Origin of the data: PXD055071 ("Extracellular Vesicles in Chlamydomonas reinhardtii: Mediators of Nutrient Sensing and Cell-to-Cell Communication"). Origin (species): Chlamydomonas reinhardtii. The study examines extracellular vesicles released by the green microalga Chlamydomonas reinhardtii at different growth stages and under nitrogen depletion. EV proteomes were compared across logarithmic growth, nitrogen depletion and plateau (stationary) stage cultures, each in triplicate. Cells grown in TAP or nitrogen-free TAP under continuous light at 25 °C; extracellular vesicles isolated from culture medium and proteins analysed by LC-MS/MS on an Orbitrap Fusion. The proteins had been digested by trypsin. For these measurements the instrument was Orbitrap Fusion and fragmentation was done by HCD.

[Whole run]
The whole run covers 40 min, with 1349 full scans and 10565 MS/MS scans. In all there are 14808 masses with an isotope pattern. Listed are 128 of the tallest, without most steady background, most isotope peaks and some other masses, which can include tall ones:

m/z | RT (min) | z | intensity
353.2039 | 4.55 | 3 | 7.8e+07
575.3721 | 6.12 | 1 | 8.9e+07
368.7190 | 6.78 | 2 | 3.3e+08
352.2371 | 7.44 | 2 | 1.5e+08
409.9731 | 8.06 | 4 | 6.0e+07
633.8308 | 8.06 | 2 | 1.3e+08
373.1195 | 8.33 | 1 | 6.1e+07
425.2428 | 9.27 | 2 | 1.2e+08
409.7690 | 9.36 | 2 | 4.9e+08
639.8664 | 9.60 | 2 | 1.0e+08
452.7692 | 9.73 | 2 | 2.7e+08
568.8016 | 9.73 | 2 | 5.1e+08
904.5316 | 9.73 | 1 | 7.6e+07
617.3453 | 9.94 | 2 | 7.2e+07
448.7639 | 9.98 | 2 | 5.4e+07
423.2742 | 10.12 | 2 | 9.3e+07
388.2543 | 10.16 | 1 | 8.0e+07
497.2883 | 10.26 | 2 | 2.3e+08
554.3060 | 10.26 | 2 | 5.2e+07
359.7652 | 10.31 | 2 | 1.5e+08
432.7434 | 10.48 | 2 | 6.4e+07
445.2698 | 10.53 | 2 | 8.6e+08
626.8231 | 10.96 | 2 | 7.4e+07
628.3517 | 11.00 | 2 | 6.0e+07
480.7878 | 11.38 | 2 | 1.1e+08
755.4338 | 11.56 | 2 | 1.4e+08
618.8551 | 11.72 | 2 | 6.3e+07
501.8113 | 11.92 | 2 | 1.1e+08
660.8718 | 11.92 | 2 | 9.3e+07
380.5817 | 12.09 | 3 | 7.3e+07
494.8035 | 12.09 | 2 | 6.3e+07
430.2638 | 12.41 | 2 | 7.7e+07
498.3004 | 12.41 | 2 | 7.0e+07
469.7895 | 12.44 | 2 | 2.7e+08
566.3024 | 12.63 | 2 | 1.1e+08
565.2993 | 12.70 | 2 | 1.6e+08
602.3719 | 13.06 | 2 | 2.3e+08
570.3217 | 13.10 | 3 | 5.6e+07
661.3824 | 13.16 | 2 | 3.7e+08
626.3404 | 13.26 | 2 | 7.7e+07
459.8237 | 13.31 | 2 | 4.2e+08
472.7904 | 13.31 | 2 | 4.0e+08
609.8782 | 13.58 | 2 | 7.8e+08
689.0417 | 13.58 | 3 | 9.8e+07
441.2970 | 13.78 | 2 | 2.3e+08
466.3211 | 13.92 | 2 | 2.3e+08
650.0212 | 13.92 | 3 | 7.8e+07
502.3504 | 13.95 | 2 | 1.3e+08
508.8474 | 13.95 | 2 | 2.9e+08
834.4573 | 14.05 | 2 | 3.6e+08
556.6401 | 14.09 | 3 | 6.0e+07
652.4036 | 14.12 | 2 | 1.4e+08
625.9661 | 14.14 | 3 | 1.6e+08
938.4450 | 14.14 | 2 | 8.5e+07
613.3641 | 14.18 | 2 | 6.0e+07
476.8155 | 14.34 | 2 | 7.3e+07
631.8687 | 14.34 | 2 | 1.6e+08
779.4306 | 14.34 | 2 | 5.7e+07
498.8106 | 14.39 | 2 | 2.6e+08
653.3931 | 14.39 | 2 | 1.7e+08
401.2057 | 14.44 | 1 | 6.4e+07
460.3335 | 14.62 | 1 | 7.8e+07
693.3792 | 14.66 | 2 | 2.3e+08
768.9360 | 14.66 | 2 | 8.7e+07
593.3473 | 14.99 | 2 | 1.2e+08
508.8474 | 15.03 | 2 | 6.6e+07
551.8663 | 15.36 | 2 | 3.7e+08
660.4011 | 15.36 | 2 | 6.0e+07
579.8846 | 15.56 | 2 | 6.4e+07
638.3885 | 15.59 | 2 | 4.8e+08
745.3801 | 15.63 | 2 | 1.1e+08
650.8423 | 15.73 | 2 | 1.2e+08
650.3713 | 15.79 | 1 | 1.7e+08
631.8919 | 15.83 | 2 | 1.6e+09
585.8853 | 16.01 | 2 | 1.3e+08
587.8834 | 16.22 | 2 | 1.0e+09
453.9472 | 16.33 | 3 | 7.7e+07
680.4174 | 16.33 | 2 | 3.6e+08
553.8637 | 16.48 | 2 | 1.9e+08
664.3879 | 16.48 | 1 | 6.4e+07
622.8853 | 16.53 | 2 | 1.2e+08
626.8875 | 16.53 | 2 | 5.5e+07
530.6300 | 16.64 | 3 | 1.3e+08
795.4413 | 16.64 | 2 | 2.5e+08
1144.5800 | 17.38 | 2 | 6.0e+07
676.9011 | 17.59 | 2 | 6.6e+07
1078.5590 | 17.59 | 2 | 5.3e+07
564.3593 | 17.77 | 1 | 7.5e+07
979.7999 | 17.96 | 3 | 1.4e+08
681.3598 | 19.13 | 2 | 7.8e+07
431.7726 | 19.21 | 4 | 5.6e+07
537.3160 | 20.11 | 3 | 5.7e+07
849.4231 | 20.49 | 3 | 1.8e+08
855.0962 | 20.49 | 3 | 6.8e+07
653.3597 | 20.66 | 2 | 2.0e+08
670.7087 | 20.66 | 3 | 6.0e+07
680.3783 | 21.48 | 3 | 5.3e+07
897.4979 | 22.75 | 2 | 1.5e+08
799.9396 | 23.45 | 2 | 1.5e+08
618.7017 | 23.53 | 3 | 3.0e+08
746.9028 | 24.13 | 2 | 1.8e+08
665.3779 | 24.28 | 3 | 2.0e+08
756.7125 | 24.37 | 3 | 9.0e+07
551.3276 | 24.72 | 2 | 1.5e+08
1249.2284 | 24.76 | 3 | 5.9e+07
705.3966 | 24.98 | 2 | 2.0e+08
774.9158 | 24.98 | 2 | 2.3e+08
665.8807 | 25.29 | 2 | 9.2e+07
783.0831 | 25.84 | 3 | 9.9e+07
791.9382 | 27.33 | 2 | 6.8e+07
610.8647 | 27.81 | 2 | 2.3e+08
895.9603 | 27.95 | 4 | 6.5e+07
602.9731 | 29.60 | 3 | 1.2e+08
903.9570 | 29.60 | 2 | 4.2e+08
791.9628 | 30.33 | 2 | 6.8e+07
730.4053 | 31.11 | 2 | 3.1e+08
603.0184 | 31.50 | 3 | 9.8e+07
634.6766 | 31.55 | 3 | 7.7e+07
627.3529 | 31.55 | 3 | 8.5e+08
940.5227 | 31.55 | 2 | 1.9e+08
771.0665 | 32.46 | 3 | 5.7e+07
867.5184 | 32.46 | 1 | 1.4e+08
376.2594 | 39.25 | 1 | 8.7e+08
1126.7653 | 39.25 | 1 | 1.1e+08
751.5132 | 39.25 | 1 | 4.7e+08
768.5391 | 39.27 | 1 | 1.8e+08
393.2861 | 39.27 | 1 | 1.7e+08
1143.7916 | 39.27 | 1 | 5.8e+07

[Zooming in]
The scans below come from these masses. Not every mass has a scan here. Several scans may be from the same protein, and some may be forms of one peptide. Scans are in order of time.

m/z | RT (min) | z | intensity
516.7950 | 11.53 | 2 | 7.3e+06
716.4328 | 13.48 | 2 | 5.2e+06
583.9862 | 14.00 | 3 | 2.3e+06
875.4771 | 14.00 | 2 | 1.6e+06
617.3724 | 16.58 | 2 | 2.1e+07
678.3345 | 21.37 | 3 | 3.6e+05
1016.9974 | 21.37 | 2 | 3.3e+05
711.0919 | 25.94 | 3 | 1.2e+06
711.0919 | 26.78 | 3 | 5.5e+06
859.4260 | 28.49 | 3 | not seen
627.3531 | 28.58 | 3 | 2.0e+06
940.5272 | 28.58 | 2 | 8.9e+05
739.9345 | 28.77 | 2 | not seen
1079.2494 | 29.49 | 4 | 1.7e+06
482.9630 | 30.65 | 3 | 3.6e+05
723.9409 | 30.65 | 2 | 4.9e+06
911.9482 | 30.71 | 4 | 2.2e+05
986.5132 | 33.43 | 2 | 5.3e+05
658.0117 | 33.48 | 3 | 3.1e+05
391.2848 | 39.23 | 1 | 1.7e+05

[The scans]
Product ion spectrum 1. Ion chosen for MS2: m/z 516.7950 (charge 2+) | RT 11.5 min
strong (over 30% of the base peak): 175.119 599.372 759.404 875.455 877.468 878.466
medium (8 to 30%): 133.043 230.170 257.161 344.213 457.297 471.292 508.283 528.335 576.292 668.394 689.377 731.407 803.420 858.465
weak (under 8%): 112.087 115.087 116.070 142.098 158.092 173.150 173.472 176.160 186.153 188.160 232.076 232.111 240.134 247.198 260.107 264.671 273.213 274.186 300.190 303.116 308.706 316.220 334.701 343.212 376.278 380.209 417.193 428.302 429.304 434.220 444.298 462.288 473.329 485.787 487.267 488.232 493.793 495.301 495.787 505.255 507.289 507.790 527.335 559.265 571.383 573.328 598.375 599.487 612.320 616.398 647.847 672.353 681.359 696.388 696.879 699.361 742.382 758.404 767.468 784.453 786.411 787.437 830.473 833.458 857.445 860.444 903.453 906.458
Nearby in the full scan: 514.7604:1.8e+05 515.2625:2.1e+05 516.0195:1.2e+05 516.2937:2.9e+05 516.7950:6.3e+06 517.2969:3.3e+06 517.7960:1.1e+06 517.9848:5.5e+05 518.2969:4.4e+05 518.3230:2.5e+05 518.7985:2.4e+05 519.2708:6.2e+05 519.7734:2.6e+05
Assignments: y1 175.119; y2 274.186; y3 434.220; y4 505.255; y5 576.292; y6 689.377; b1 344.213; b2 457.297; b3 528.335; b4 599.372; b5 759.404; b6 858.465; y1-17 158.092; y2-17 257.161; y3-17 417.193; y4-17 488.232; y5-17 559.265; y6-17 672.353; b5-17 742.382; a1 316.220; a2 429.304; a5 731.407; a6 830.473; parent-18(2+) 507.790; parent-17(2+) 508.283; int. AC(cam) 232.076; int. C(cam)V-28 232.111; int. C(cam)V 260.107; Imm-R-17 112.087; Imm-C(cam) 133.043; tag ion 230.170
Best hit: (tmt)-NIAAC(cam)VR
Confidence in the match: 0.95

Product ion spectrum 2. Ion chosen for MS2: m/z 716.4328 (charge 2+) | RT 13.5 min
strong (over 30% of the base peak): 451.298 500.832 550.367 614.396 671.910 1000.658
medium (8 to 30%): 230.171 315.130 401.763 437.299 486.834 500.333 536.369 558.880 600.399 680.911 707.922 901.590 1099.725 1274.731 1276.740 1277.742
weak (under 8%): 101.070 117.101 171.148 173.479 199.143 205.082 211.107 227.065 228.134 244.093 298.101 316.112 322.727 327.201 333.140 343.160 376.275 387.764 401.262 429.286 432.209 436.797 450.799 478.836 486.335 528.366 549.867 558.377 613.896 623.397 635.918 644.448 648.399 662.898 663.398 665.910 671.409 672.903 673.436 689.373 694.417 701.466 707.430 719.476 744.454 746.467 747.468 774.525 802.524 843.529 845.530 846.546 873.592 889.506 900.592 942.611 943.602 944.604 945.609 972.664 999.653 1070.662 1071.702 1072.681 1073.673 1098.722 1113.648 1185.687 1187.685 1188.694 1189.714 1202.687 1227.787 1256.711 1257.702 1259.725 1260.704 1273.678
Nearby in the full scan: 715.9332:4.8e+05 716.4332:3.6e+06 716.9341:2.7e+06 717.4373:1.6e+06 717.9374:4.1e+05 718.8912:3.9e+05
Assignments: y2 205.082; y3 333.140; y4 432.209; b2 644.448; b3 701.466; b4 802.524; b5 901.590; b5(2+) 451.298; b6 1000.658; b6(2+) 500.832; b7 1099.725; b7(2+) 550.367; b8 1227.787; b8(2+) 614.396; b9(2+) 671.910; y3-18 315.130; y3-17 316.112; b9-18(2+) 662.898; b9-17(2+) 663.398; a4 774.525; a5 873.592; a6 972.664; parent-18(2+) 707.430; parent-17(2+) 707.922; int. VV-28 171.148; int. VV 199.143; int. VQ 228.134; int. QD 244.093; int. VVQ 327.201; int. VQD 343.160; Imm-Q 101.070; tag ion 230.171
Best hit: (tmt)-GK(tmt)GTVVVQDA
Confidence in the match: 0.99

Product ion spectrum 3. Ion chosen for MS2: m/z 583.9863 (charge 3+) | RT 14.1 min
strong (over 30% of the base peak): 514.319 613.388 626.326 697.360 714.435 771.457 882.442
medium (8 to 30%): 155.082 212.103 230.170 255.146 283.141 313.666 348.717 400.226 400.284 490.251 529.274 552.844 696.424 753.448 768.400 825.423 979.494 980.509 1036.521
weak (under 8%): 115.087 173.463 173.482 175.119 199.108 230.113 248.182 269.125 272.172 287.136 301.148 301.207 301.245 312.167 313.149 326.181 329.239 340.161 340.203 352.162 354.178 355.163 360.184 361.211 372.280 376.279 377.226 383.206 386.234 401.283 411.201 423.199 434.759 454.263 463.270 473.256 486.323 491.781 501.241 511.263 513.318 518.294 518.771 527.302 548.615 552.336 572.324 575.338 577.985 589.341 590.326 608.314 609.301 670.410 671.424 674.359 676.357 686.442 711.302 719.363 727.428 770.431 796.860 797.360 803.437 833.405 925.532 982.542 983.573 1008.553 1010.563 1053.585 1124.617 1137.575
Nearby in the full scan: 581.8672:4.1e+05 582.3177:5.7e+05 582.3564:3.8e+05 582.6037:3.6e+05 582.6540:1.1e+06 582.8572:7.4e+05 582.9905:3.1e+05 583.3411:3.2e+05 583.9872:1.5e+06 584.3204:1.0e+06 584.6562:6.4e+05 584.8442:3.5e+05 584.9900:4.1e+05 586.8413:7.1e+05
Assignments: y1 175.119; y2 272.172; y4 400.226; y5 529.274; y6 626.326; y6(2+) 313.666; y7 697.360; y8 768.400; y9 825.423; y10 882.442; y11 979.494; y11(2+) 490.251; y12 1036.521; y13 1137.575; b1 301.207; b3 514.319; b4 613.388; b5 714.435; b6 771.457; b8 925.532; b10 1053.585; b11 1124.617; y2-17 255.146; y3-17 326.181; y4-17 383.206; y5-18 511.263; y6-18 608.314; y6-17 609.301; b5-18 696.424; b6-18 753.448; a2 372.280; a3 486.323; a5 686.442; parent-18(3+) 577.985; int. GP 155.082; int. GPG 212.103; int. GPGG 269.125; int. PGGA 283.141; int. TGPG 313.149; int. PGGAA 354.178; int. APEG 355.163; tag ion 230.170
Best hit: (tmt)-AVNVTGPGGAAPEGAPR
Confidence in the match: 0.99

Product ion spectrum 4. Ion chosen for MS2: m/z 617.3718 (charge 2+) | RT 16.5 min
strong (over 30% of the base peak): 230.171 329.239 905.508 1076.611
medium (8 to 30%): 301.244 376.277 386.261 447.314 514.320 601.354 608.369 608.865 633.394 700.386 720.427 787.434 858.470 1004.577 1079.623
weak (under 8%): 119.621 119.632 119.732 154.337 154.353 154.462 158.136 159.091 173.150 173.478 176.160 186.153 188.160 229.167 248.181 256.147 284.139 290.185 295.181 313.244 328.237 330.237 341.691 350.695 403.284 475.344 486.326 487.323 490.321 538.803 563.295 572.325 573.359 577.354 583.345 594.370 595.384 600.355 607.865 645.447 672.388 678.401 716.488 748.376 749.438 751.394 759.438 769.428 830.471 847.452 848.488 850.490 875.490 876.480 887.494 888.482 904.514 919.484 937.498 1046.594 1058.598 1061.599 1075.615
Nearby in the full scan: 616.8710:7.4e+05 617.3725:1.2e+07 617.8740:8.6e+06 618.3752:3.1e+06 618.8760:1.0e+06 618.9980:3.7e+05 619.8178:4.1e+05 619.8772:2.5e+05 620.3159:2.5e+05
Assignments: y1 376.277; y2 447.314; y3 633.394; y4 720.427; y5 848.488; y6 905.508; b1 329.239; b2 386.261; b3 514.320; b4 601.354; b5 787.434; b6 858.470; y5-18 830.471; y6-18 887.494; y6-17 888.482; b4-18 583.345; b5-18 769.428; a1 301.244; a3 486.326; a4 573.359; a5 759.438; parent-18(2+) 608.369; parent-17(2+) 608.865; Imm-W 159.091; tag ion 230.171
Best hit: (tmt)-VGQSWAK(tmt)
Confidence in the match: 0.99

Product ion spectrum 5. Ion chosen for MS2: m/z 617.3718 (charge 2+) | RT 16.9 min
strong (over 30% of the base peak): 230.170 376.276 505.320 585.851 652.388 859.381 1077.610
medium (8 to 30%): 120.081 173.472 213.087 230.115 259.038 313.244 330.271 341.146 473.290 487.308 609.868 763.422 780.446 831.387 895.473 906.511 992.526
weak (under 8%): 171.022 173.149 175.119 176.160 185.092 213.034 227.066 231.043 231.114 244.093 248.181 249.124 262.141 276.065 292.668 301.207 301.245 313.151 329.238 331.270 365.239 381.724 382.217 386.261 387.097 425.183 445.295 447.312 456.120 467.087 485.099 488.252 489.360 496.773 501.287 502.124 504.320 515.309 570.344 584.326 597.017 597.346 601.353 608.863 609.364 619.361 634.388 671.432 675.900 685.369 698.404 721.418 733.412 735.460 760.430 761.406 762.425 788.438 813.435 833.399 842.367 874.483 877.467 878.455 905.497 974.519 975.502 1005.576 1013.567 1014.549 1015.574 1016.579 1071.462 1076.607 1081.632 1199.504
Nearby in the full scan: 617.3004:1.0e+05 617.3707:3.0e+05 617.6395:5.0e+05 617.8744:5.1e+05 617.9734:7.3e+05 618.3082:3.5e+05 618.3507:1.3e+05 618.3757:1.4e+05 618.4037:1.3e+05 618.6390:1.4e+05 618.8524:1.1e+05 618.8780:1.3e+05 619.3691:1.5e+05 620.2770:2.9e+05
Same precursor as scan 4 and at about the same time. The peaks in common include that scan's b1, b2, b4, y1, y2 and y6.
Assignments: y1 376.276; y2 447.312; y6 905.497; b1 329.238; b2 386.261; b4 601.353; b4-17 584.326; a1 301.245; parent-17(2+) 608.863; tag ion 230.170
Best hit: (tmt)-VGQSWAK(tmt)
Confidence in the match: 0.90

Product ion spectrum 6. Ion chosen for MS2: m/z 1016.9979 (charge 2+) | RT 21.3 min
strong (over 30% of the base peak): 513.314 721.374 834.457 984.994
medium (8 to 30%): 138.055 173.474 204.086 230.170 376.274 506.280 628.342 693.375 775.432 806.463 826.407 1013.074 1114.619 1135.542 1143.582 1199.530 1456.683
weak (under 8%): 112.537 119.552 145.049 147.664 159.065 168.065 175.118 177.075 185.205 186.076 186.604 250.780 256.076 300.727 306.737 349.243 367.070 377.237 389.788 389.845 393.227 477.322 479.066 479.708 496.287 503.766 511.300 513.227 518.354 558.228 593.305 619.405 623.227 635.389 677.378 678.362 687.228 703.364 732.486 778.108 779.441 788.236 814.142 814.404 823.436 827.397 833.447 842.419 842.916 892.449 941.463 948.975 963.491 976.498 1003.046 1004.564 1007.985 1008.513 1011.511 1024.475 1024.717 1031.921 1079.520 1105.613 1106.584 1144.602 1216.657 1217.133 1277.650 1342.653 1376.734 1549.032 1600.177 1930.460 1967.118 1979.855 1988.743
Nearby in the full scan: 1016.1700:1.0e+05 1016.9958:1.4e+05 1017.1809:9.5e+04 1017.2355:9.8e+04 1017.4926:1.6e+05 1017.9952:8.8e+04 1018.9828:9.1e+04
Assignments: y1 175.118; y4 513.314; y5 628.342; y10 1199.530; b1 377.237; b2 506.280; b3 593.305; b4 721.374; b5 834.457; b8 1143.582; y4-17 496.287; y7-64 826.407; b4-18 703.364; b11-64 1456.683; a1 349.243; a4 693.375; a5 806.463; parent-64(2+) 984.994; parent-18(2+) 1007.985; int. PPDM(ox)DD 687.228; tag ion 230.170
Best hit: (tmt)-FESQLPPDM(ox)DDPQLR
Confidence in the match: 0.90

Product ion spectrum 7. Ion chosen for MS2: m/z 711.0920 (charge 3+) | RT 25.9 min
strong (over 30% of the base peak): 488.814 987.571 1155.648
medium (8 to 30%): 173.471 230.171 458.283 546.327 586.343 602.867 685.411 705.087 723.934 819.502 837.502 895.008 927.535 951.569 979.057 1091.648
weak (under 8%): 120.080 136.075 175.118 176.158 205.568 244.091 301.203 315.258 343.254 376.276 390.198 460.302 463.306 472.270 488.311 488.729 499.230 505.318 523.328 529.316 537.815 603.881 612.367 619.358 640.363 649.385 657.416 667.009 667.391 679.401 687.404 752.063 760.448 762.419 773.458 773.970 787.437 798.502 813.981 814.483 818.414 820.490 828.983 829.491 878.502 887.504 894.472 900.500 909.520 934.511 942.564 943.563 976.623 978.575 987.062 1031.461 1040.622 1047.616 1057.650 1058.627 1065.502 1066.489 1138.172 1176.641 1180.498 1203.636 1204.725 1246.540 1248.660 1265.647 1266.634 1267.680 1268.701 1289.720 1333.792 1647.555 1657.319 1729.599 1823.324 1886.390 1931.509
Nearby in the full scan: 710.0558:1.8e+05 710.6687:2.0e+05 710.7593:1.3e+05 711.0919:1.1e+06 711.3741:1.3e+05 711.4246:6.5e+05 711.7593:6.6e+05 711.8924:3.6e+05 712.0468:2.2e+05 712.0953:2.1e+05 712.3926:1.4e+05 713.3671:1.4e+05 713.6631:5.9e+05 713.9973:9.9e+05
Assignments: y1 376.276; y2 505.318; y4(2+) 460.302; y5 976.623; y5(2+) 488.814; y6 1091.648; y6(2+) 546.327; y7 1204.725; y7(2+) 602.867; y8 1333.792; y8(2+) 667.391; y9(2+) 723.934; y10(2+) 773.458; y11(2+) 837.502; y12(2+) 895.008; b1 343.254; b2 458.283; b3 586.343; b4 685.411; b5 798.502; b6 927.535; b7 1040.622; b8 1155.648; b11(2+) 813.981; b12(2+) 878.502; y6-17(2+) 537.815; y11-17(2+) 828.983; b6-18 909.520; a1 315.258; a4 657.416; parent-18(3+) 705.087; int. DQ 244.091; tag ion 230.171; b11(2+) 13C 814.483; y11-17(2+) 13C 829.491
Best hit: (tmt)-LDQVIELN(deam)GGK(tmt)EK(tmt)
Confidence in the match: 0.99

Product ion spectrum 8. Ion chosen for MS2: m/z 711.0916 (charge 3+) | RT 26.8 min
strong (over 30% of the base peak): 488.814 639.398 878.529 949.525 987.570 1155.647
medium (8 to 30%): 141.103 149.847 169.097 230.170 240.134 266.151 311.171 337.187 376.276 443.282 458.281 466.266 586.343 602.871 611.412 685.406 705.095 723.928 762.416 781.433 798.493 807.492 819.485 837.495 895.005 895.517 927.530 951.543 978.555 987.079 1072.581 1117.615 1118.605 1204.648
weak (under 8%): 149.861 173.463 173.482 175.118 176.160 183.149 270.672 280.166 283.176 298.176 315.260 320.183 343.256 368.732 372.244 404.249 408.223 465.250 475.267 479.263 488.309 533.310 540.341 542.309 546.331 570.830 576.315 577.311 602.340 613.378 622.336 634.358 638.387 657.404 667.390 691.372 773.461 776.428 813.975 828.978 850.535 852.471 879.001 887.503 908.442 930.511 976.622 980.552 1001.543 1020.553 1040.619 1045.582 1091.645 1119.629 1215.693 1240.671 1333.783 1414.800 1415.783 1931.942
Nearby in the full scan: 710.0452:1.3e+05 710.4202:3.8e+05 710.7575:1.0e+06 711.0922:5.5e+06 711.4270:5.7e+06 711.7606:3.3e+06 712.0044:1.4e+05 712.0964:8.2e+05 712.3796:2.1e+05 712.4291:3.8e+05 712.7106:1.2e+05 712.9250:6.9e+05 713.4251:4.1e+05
The same precursor as scan 7. Recurring here: that scan's y6(2+), y7(2+), y8, y8(2+), y9(2+), y10(2+), y11(2+) and y12(2+).
Assignments: y1 376.276; y5 976.622; y5(2+) 488.814; y6 1091.645; y6(2+) 546.331; y7(2+) 602.871; y8 1333.783; y8(2+) 667.390; y9(2+) 723.928; y10(2+) 773.461; y11(2+) 837.495; y12(2+) 895.005; b1 343.256; b2 458.281; b3 586.343; b4 685.406; b5 798.493; b6 927.530; b7 1040.619; b8 1155.647; b11(2+) 813.975; y11-17(2+) 828.978; a1 315.260; parent-18(3+) 705.095; tag ion 230.170
Best hit: (tmt)-LDQVIELN(deam)GGK(tmt)EK(tmt)
Confidence in the match: 0.99

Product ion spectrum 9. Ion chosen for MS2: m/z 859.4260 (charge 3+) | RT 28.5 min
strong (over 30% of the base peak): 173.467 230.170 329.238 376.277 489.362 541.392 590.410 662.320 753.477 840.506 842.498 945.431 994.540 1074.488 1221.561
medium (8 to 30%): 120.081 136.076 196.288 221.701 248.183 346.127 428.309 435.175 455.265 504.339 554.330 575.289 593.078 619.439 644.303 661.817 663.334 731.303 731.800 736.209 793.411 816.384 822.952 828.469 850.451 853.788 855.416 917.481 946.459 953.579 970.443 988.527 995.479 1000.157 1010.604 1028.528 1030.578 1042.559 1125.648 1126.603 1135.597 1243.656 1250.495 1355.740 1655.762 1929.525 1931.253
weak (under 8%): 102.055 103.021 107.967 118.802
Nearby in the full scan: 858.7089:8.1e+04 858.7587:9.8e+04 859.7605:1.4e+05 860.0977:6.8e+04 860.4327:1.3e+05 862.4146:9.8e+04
Assignments: y1 376.277; y2 489.362; y3 590.410; y4 753.477; y5 840.506; y6 953.579; y7 1010.604; y8 1125.648; y10 1355.740; b3 575.289; b4 662.320; b6 816.384; b7 945.431; b8 1074.488; b9 1221.561; b4-18 644.303; int. EES 346.127; Imm-E 102.055; Imm-F 120.081; Imm-Y 136.076; tag ion 230.170
Best hit: (tmt)-SEESPGEEFTEDGLSYTLK(tmt)
Confidence in the match: 0.99

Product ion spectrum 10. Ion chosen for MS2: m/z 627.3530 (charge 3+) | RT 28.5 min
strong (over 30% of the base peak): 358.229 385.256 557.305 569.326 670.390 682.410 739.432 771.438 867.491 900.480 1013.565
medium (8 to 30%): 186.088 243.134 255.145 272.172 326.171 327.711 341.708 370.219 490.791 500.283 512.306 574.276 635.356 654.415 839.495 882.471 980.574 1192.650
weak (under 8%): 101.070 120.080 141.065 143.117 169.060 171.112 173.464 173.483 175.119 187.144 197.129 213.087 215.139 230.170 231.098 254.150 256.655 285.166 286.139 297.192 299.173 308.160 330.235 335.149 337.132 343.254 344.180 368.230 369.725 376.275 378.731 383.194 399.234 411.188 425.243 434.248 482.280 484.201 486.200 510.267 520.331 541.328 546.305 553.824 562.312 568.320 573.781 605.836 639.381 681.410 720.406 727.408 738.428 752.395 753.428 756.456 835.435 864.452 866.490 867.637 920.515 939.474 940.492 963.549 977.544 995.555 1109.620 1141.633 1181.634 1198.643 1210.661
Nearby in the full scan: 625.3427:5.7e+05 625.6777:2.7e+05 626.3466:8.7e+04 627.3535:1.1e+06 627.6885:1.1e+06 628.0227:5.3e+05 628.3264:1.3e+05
Assignments: y1 175.119; y2 272.172; y3 385.256; y4 500.283; y5 557.305; y6 670.390; y7 771.438; y8 900.480; y9 1013.565; y10 1141.633; y11 1198.643; b1 358.229; b3 512.306; b4 569.326; b5 682.410; b6 739.432; b7 867.491; b8 980.574; b9 1109.620; b10 1210.661; y2-17 255.145; y3-17 368.230; y7-18 753.428; y8-18 882.471; y9-18 995.555; y10-18(2+) 562.312; b8-17 963.549; b10-18 1192.650; a1 330.235; a4 541.328; a5 654.415; a7 839.495; int. GI-28 143.117; int. GI 171.112; int. GQ 186.088; int. TL-28 187.144; int. TL-18 197.129; int. ET-18 213.087; int. TL 215.139; int. ET 231.098; int. LE 243.134; int. LGD 286.139; int. IGQ 299.173; int. DLP 326.171; int. LET 344.180; int. GDLP 383.194; int. PGGIGQ 510.267; Imm-Q 101.070; tag ion 230.170
Best hit: (tmt)-QPGGIGQLETLGDLPR
Confidence in the match: 0.99

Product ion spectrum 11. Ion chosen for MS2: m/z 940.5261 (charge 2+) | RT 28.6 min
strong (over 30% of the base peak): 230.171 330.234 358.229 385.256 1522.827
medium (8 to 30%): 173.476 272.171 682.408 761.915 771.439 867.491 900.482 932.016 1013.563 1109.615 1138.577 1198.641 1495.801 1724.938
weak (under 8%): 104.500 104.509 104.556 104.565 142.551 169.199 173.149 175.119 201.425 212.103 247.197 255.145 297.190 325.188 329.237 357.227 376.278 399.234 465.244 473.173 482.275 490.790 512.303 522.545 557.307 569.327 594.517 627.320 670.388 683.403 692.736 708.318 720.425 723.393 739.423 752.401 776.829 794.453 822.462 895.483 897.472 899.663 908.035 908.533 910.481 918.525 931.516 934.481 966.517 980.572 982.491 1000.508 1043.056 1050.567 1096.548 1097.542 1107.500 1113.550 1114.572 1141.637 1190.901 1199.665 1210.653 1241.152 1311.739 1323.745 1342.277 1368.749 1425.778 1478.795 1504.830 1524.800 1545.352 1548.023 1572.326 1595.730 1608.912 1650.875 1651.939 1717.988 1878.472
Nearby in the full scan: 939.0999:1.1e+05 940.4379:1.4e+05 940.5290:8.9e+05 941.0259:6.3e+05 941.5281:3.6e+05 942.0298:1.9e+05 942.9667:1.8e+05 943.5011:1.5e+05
The same neutral mass as scan 10, in a different charge state and at about the same time. The peaks in common include that scan's y2, y3, y5, y6, y7, y8, y9 and y11.
Assignments: y1 175.119; y2 272.171; y3 385.256; y5 557.307; y6 670.388; y7 771.439; y8 900.482; y9 1013.563; y11 1198.641; y12 1311.739; y13 1368.749; y14 1425.778; y15 1522.827; y15(2+) 761.915; b1 358.229; b3 512.303; b4 569.327; b5 682.408; b6 739.423; b7 867.491; b8 980.572; b9 1109.615; b10 1210.653; b11 1323.745; b13 1495.801; y2-17 255.145; y4-18 482.275; a1 330.234; parent-18(2+) 931.516; parent-17(2+) 932.016; int. PGG 212.103; int. PGGI 325.188; tag ion 230.171
Best hit: (tmt)-QPGGIGQLETLGDLPR
Confidence in the match: 0.99

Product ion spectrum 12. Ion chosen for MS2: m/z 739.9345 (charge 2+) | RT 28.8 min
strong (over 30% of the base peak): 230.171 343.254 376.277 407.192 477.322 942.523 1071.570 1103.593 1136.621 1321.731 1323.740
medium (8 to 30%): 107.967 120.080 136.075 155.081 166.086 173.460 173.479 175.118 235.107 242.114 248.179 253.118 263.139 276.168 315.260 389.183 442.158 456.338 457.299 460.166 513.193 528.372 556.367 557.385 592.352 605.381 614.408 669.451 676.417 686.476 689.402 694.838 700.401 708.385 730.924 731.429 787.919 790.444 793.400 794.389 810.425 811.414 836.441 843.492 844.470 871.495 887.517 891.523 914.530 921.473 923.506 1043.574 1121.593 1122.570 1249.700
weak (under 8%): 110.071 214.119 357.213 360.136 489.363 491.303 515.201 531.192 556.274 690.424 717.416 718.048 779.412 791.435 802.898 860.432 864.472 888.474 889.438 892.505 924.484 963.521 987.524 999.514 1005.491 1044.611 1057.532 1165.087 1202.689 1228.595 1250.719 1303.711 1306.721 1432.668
Assignments: y1 376.277; y2 491.303; y3 592.352; y4 810.425; y5 923.506; y7 1136.621; b1 343.254; b2 457.299; b3 556.367; b4 669.451; b5 887.517; b7 1103.593; y4-17 793.400; a1 315.260; a3 528.372; parent-18(2+) 730.924; parent-17(2+) 731.429; tag ion 230.171
Best hit: (tmt)-LNVLW(diox)TDK(tmt)
Confidence in the match: 0.90

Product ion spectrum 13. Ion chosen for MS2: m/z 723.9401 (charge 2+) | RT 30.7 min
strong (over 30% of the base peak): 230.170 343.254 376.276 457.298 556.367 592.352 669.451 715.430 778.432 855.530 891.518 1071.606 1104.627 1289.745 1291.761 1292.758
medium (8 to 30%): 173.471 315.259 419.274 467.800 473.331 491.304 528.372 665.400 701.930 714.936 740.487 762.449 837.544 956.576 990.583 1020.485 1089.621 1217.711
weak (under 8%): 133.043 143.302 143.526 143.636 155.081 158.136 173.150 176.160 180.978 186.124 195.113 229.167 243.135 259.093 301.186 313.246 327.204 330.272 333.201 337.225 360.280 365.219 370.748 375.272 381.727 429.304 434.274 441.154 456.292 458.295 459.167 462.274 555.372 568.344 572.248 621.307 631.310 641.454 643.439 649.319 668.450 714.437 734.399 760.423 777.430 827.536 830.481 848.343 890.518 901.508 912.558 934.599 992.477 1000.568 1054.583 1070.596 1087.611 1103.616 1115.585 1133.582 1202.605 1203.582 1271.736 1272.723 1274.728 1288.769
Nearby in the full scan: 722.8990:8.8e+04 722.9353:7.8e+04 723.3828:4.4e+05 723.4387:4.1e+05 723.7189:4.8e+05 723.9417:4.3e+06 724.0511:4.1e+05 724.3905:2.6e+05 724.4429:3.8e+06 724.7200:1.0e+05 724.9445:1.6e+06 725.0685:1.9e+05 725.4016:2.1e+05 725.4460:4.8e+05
Relative to scan 12, the neutral mass is about 31.99 Da lighter. Shared peaks include scan 12's b1, b2, b3, b4, y1, y2 and y3. Shifted by that mass: that scan's b5 to 855.530, b7 to 1071.606, y4 to 778.432, y5 to 891.518, y7 to 1104.627.
Assignments: y1 376.276; y2 491.304; y3 592.352; y4 778.432; y5 891.518; y6 990.583; y7 1104.627; b1 343.254; b2 457.298; b3 556.367; b4 669.451; b5 855.530; b6 956.576; b7 1071.606; y4-18 760.423; y7-17 1087.611; b7-17 1054.583; a1 315.259; a2 429.304; a3 528.372; a4 641.454; a5 827.536; parent-18(2+) 714.936; parent-17(2+) 715.430; int. NVL 327.204; tag ion 230.170
Best hit: (tmt)-LNVLWTDK(tmt)
Confidence in the match: 0.99

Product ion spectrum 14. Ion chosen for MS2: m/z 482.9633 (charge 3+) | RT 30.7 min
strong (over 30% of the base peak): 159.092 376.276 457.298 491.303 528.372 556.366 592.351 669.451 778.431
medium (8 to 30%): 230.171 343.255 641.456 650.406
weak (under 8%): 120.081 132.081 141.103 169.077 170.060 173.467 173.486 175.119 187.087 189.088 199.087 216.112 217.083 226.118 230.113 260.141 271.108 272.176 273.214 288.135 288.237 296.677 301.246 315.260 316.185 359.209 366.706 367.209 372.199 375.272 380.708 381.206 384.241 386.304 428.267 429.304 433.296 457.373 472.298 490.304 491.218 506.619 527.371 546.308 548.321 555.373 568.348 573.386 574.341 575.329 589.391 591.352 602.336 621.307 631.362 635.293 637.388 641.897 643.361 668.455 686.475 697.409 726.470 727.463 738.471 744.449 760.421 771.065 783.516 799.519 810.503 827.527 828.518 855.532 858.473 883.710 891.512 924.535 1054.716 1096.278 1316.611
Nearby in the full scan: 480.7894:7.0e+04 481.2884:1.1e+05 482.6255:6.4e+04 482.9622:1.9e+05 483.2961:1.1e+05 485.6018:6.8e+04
Same neutral mass as scan 13, in a different charge state and at about the same time. Shared peaks include that scan's b3, b4, b5, y1, y2, y3, y4 and y5.
Assignments: y1 376.276; y2 491.303; y3 592.351; y3(2+) 296.677; y4 778.431; y5 891.512; b1 343.255; b2 457.298; b3 556.366; b4 669.451; b5 855.532; y3-18 574.341; y3-17 575.329; y4-18 760.421; y4-17(2+) 381.206; a1 315.260; a2 429.304; a3 528.372; a4 641.456; int. TD-28 189.088; int. TD 217.083; int. WT-28 260.141; int. WT 288.135; Imm-W 159.092; tag ion 230.171
Best hit: (tmt)-LNVLWTDK(tmt)
Confidence in the match: 0.99

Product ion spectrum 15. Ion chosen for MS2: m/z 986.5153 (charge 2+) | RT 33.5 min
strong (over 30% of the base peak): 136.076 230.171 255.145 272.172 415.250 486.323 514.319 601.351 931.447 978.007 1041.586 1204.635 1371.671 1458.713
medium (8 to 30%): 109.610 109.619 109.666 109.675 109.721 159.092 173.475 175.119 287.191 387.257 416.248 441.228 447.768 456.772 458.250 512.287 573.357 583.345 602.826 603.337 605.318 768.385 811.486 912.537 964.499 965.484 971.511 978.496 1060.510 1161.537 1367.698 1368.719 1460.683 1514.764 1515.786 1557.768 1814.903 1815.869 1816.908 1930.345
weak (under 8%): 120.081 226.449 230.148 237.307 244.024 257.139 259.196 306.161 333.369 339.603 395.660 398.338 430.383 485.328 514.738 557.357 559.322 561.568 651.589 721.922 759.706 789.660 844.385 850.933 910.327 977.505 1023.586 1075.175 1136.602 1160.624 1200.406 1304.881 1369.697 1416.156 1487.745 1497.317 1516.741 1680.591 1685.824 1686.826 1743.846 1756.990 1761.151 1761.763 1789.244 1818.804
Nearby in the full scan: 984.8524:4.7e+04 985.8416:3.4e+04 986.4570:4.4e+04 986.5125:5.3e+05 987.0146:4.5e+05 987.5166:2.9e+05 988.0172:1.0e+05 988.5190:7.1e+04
Assignments: y1 175.119; y2 272.172; y3 458.250; y4 605.318; y5 768.385; y6 931.447; y8 1161.537; y10 1371.671; y11 1458.713; y12 1557.768; y13 1685.824; b1 287.191; b2 415.250; b3 514.319; b4 601.351; b6 811.486; b7 912.537; b8 1041.586; b9 1204.635; b10 1367.698; b11 1514.764; y2-17 255.145; y3-17 441.228; b4-18 583.345; a1 259.196; a2 387.257; a3 486.323; a4 573.357; parent-18(2+) 977.505; parent-17(2+) 978.007; Imm-F 120.081; Imm-Y 136.076; Imm-W 159.092; tag ion 230.171; y13 13C 1686.826
Best hit: (tmt)-GQVSPLTEYYFWPR
Confidence in the match: 0.99

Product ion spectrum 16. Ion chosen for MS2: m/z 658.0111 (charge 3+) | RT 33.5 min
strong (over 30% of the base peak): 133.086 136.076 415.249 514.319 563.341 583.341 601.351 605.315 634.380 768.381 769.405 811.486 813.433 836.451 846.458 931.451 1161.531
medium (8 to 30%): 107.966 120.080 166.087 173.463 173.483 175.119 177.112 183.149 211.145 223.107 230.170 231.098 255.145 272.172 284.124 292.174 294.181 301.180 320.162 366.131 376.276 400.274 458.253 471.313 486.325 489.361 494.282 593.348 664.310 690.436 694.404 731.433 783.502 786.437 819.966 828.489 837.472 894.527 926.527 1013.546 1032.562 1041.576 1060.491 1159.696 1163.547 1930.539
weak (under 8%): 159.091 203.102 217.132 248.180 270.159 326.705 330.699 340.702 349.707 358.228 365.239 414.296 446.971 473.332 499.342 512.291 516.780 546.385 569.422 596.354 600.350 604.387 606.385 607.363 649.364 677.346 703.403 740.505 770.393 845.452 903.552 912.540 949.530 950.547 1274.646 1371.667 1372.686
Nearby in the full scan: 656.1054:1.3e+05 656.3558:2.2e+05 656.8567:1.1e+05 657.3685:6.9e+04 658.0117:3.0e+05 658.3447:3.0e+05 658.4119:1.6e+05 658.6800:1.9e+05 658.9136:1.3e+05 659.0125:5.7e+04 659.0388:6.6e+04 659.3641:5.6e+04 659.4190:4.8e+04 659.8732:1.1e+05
The same neutral mass as scan 15, in a different charge state and at about the same time. The peaks in common include that scan's y1, y2, y3, y4, y5, y6, y8 and y10.
Assignments: y1 175.119; y2 272.172; y3 458.253; y4 605.315; y5 768.381; y6 931.451; y7 1060.491; y8 1161.531; y10 1371.667; b2 415.249; b3 514.319; b4 601.351; b6 811.486; b7 912.540; b8 1041.576; y2-17 255.145; y12-18(2+) 770.393; b4-18 583.341; b7-18 894.527; a3 486.325; Imm-F 120.080; Imm-Y 136.076; Imm-W 159.091; tag ion 230.170
Best hit: (tmt)-GQVSPLTEYYFWPR
Confidence in the match: 0.99

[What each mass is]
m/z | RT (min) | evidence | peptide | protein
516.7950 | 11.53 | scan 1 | (tmt)-NIAAC(cam)VR | Calcium-transporting ATPase (A0A2K3DDM4)
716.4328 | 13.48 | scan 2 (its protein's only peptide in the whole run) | (tmt)-GK(tmt)GTVVVQDA | RPL31 (rests on one peptide)
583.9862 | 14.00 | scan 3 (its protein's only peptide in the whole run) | (tmt)-AVNVTGPGGAAPEGAPR | Nab1 (rests on one peptide)
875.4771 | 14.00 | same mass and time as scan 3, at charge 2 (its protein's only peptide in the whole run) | (tmt)-AVNVTGPGGAAPEGAPR | Nab1 (rests on one peptide)
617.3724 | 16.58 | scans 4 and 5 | (tmt)-VGQSWAK(tmt) | Uncharacterized protein (A0A2K3E4T1)
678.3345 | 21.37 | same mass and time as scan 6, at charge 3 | (tmt)-FESQLPPDM(ox)DDPQLR | Calcium-transporting ATPase (A0A2K3DDM4)
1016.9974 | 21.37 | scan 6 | (tmt)-FESQLPPDM(ox)DDPQLR | Calcium-transporting ATPase (A0A2K3DDM4)
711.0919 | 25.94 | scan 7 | (tmt)-LDQVIELN(deam)GGK(tmt)EK(tmt) | Uncharacterized protein (A0A2K3E4T1)
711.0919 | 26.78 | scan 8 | (tmt)-LDQVIELN(deam)GGK(tmt)EK(tmt) | Uncharacterized protein (A0A2K3E4T1)
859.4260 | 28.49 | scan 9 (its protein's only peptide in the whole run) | (tmt)-SEESPGEEFTEDGLSYTLK(tmt) | Ubiquitin carboxyl-terminal hydrolase (A0A2K3CQM1) (rests on one peptide)
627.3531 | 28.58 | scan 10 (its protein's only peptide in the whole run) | (tmt)-QPGGIGQLETLGDLPR | Protein-tyrosine sulfotransferase (A0A2K3DDK1) (rests on one peptide)
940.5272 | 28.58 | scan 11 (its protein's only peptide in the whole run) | (tmt)-QPGGIGQLETLGDLPR | Protein-tyrosine sulfotransferase (A0A2K3DDK1) (rests on one peptide)
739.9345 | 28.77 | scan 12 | (tmt)-LNVLW(diox)TDK(tmt) | 30S ribosomal protein 3, chloroplastic (A8I8A3)
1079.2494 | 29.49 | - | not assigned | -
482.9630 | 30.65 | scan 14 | (tmt)-LNVLWTDK(tmt) | 30S ribosomal protein 3, chloroplastic (A8I8A3)
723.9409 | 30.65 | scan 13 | (tmt)-LNVLWTDK(tmt) | 30S ribosomal protein 3, chloroplastic (A8I8A3)
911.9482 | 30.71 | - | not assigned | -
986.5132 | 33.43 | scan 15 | (tmt)-GQVSPLTEYYFWPR | 30S ribosomal protein 3, chloroplastic (A8I8A3)
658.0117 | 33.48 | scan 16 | (tmt)-GQVSPLTEYYFWPR | 30S ribosomal protein 3, chloroplastic (A8I8A3)
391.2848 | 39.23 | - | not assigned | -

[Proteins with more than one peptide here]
- Scans 1 and 6: 2 peptides of Calcium-transporting ATPase (CHLRE_09g388850v5, A0A2K3DDM4). These scans cover residues 1091-1112 of its 1168 residues.
- Scans 4, 5, 7 and 8: 2 peptides of Uncharacterized protein (CHLRE_01g002500v5, A0A2K3E4T1). These scans cover residues 123-135 and 157-163 of its 243 residues.
- Scans 12, 13, 14, 15 and 16: 2 peptides of 30S ribosomal protein 3, chloroplastic (CHLRE_02g083950v5, A8I8A3). These scans cover residues 205-212 and 225-238 of its 298 residues.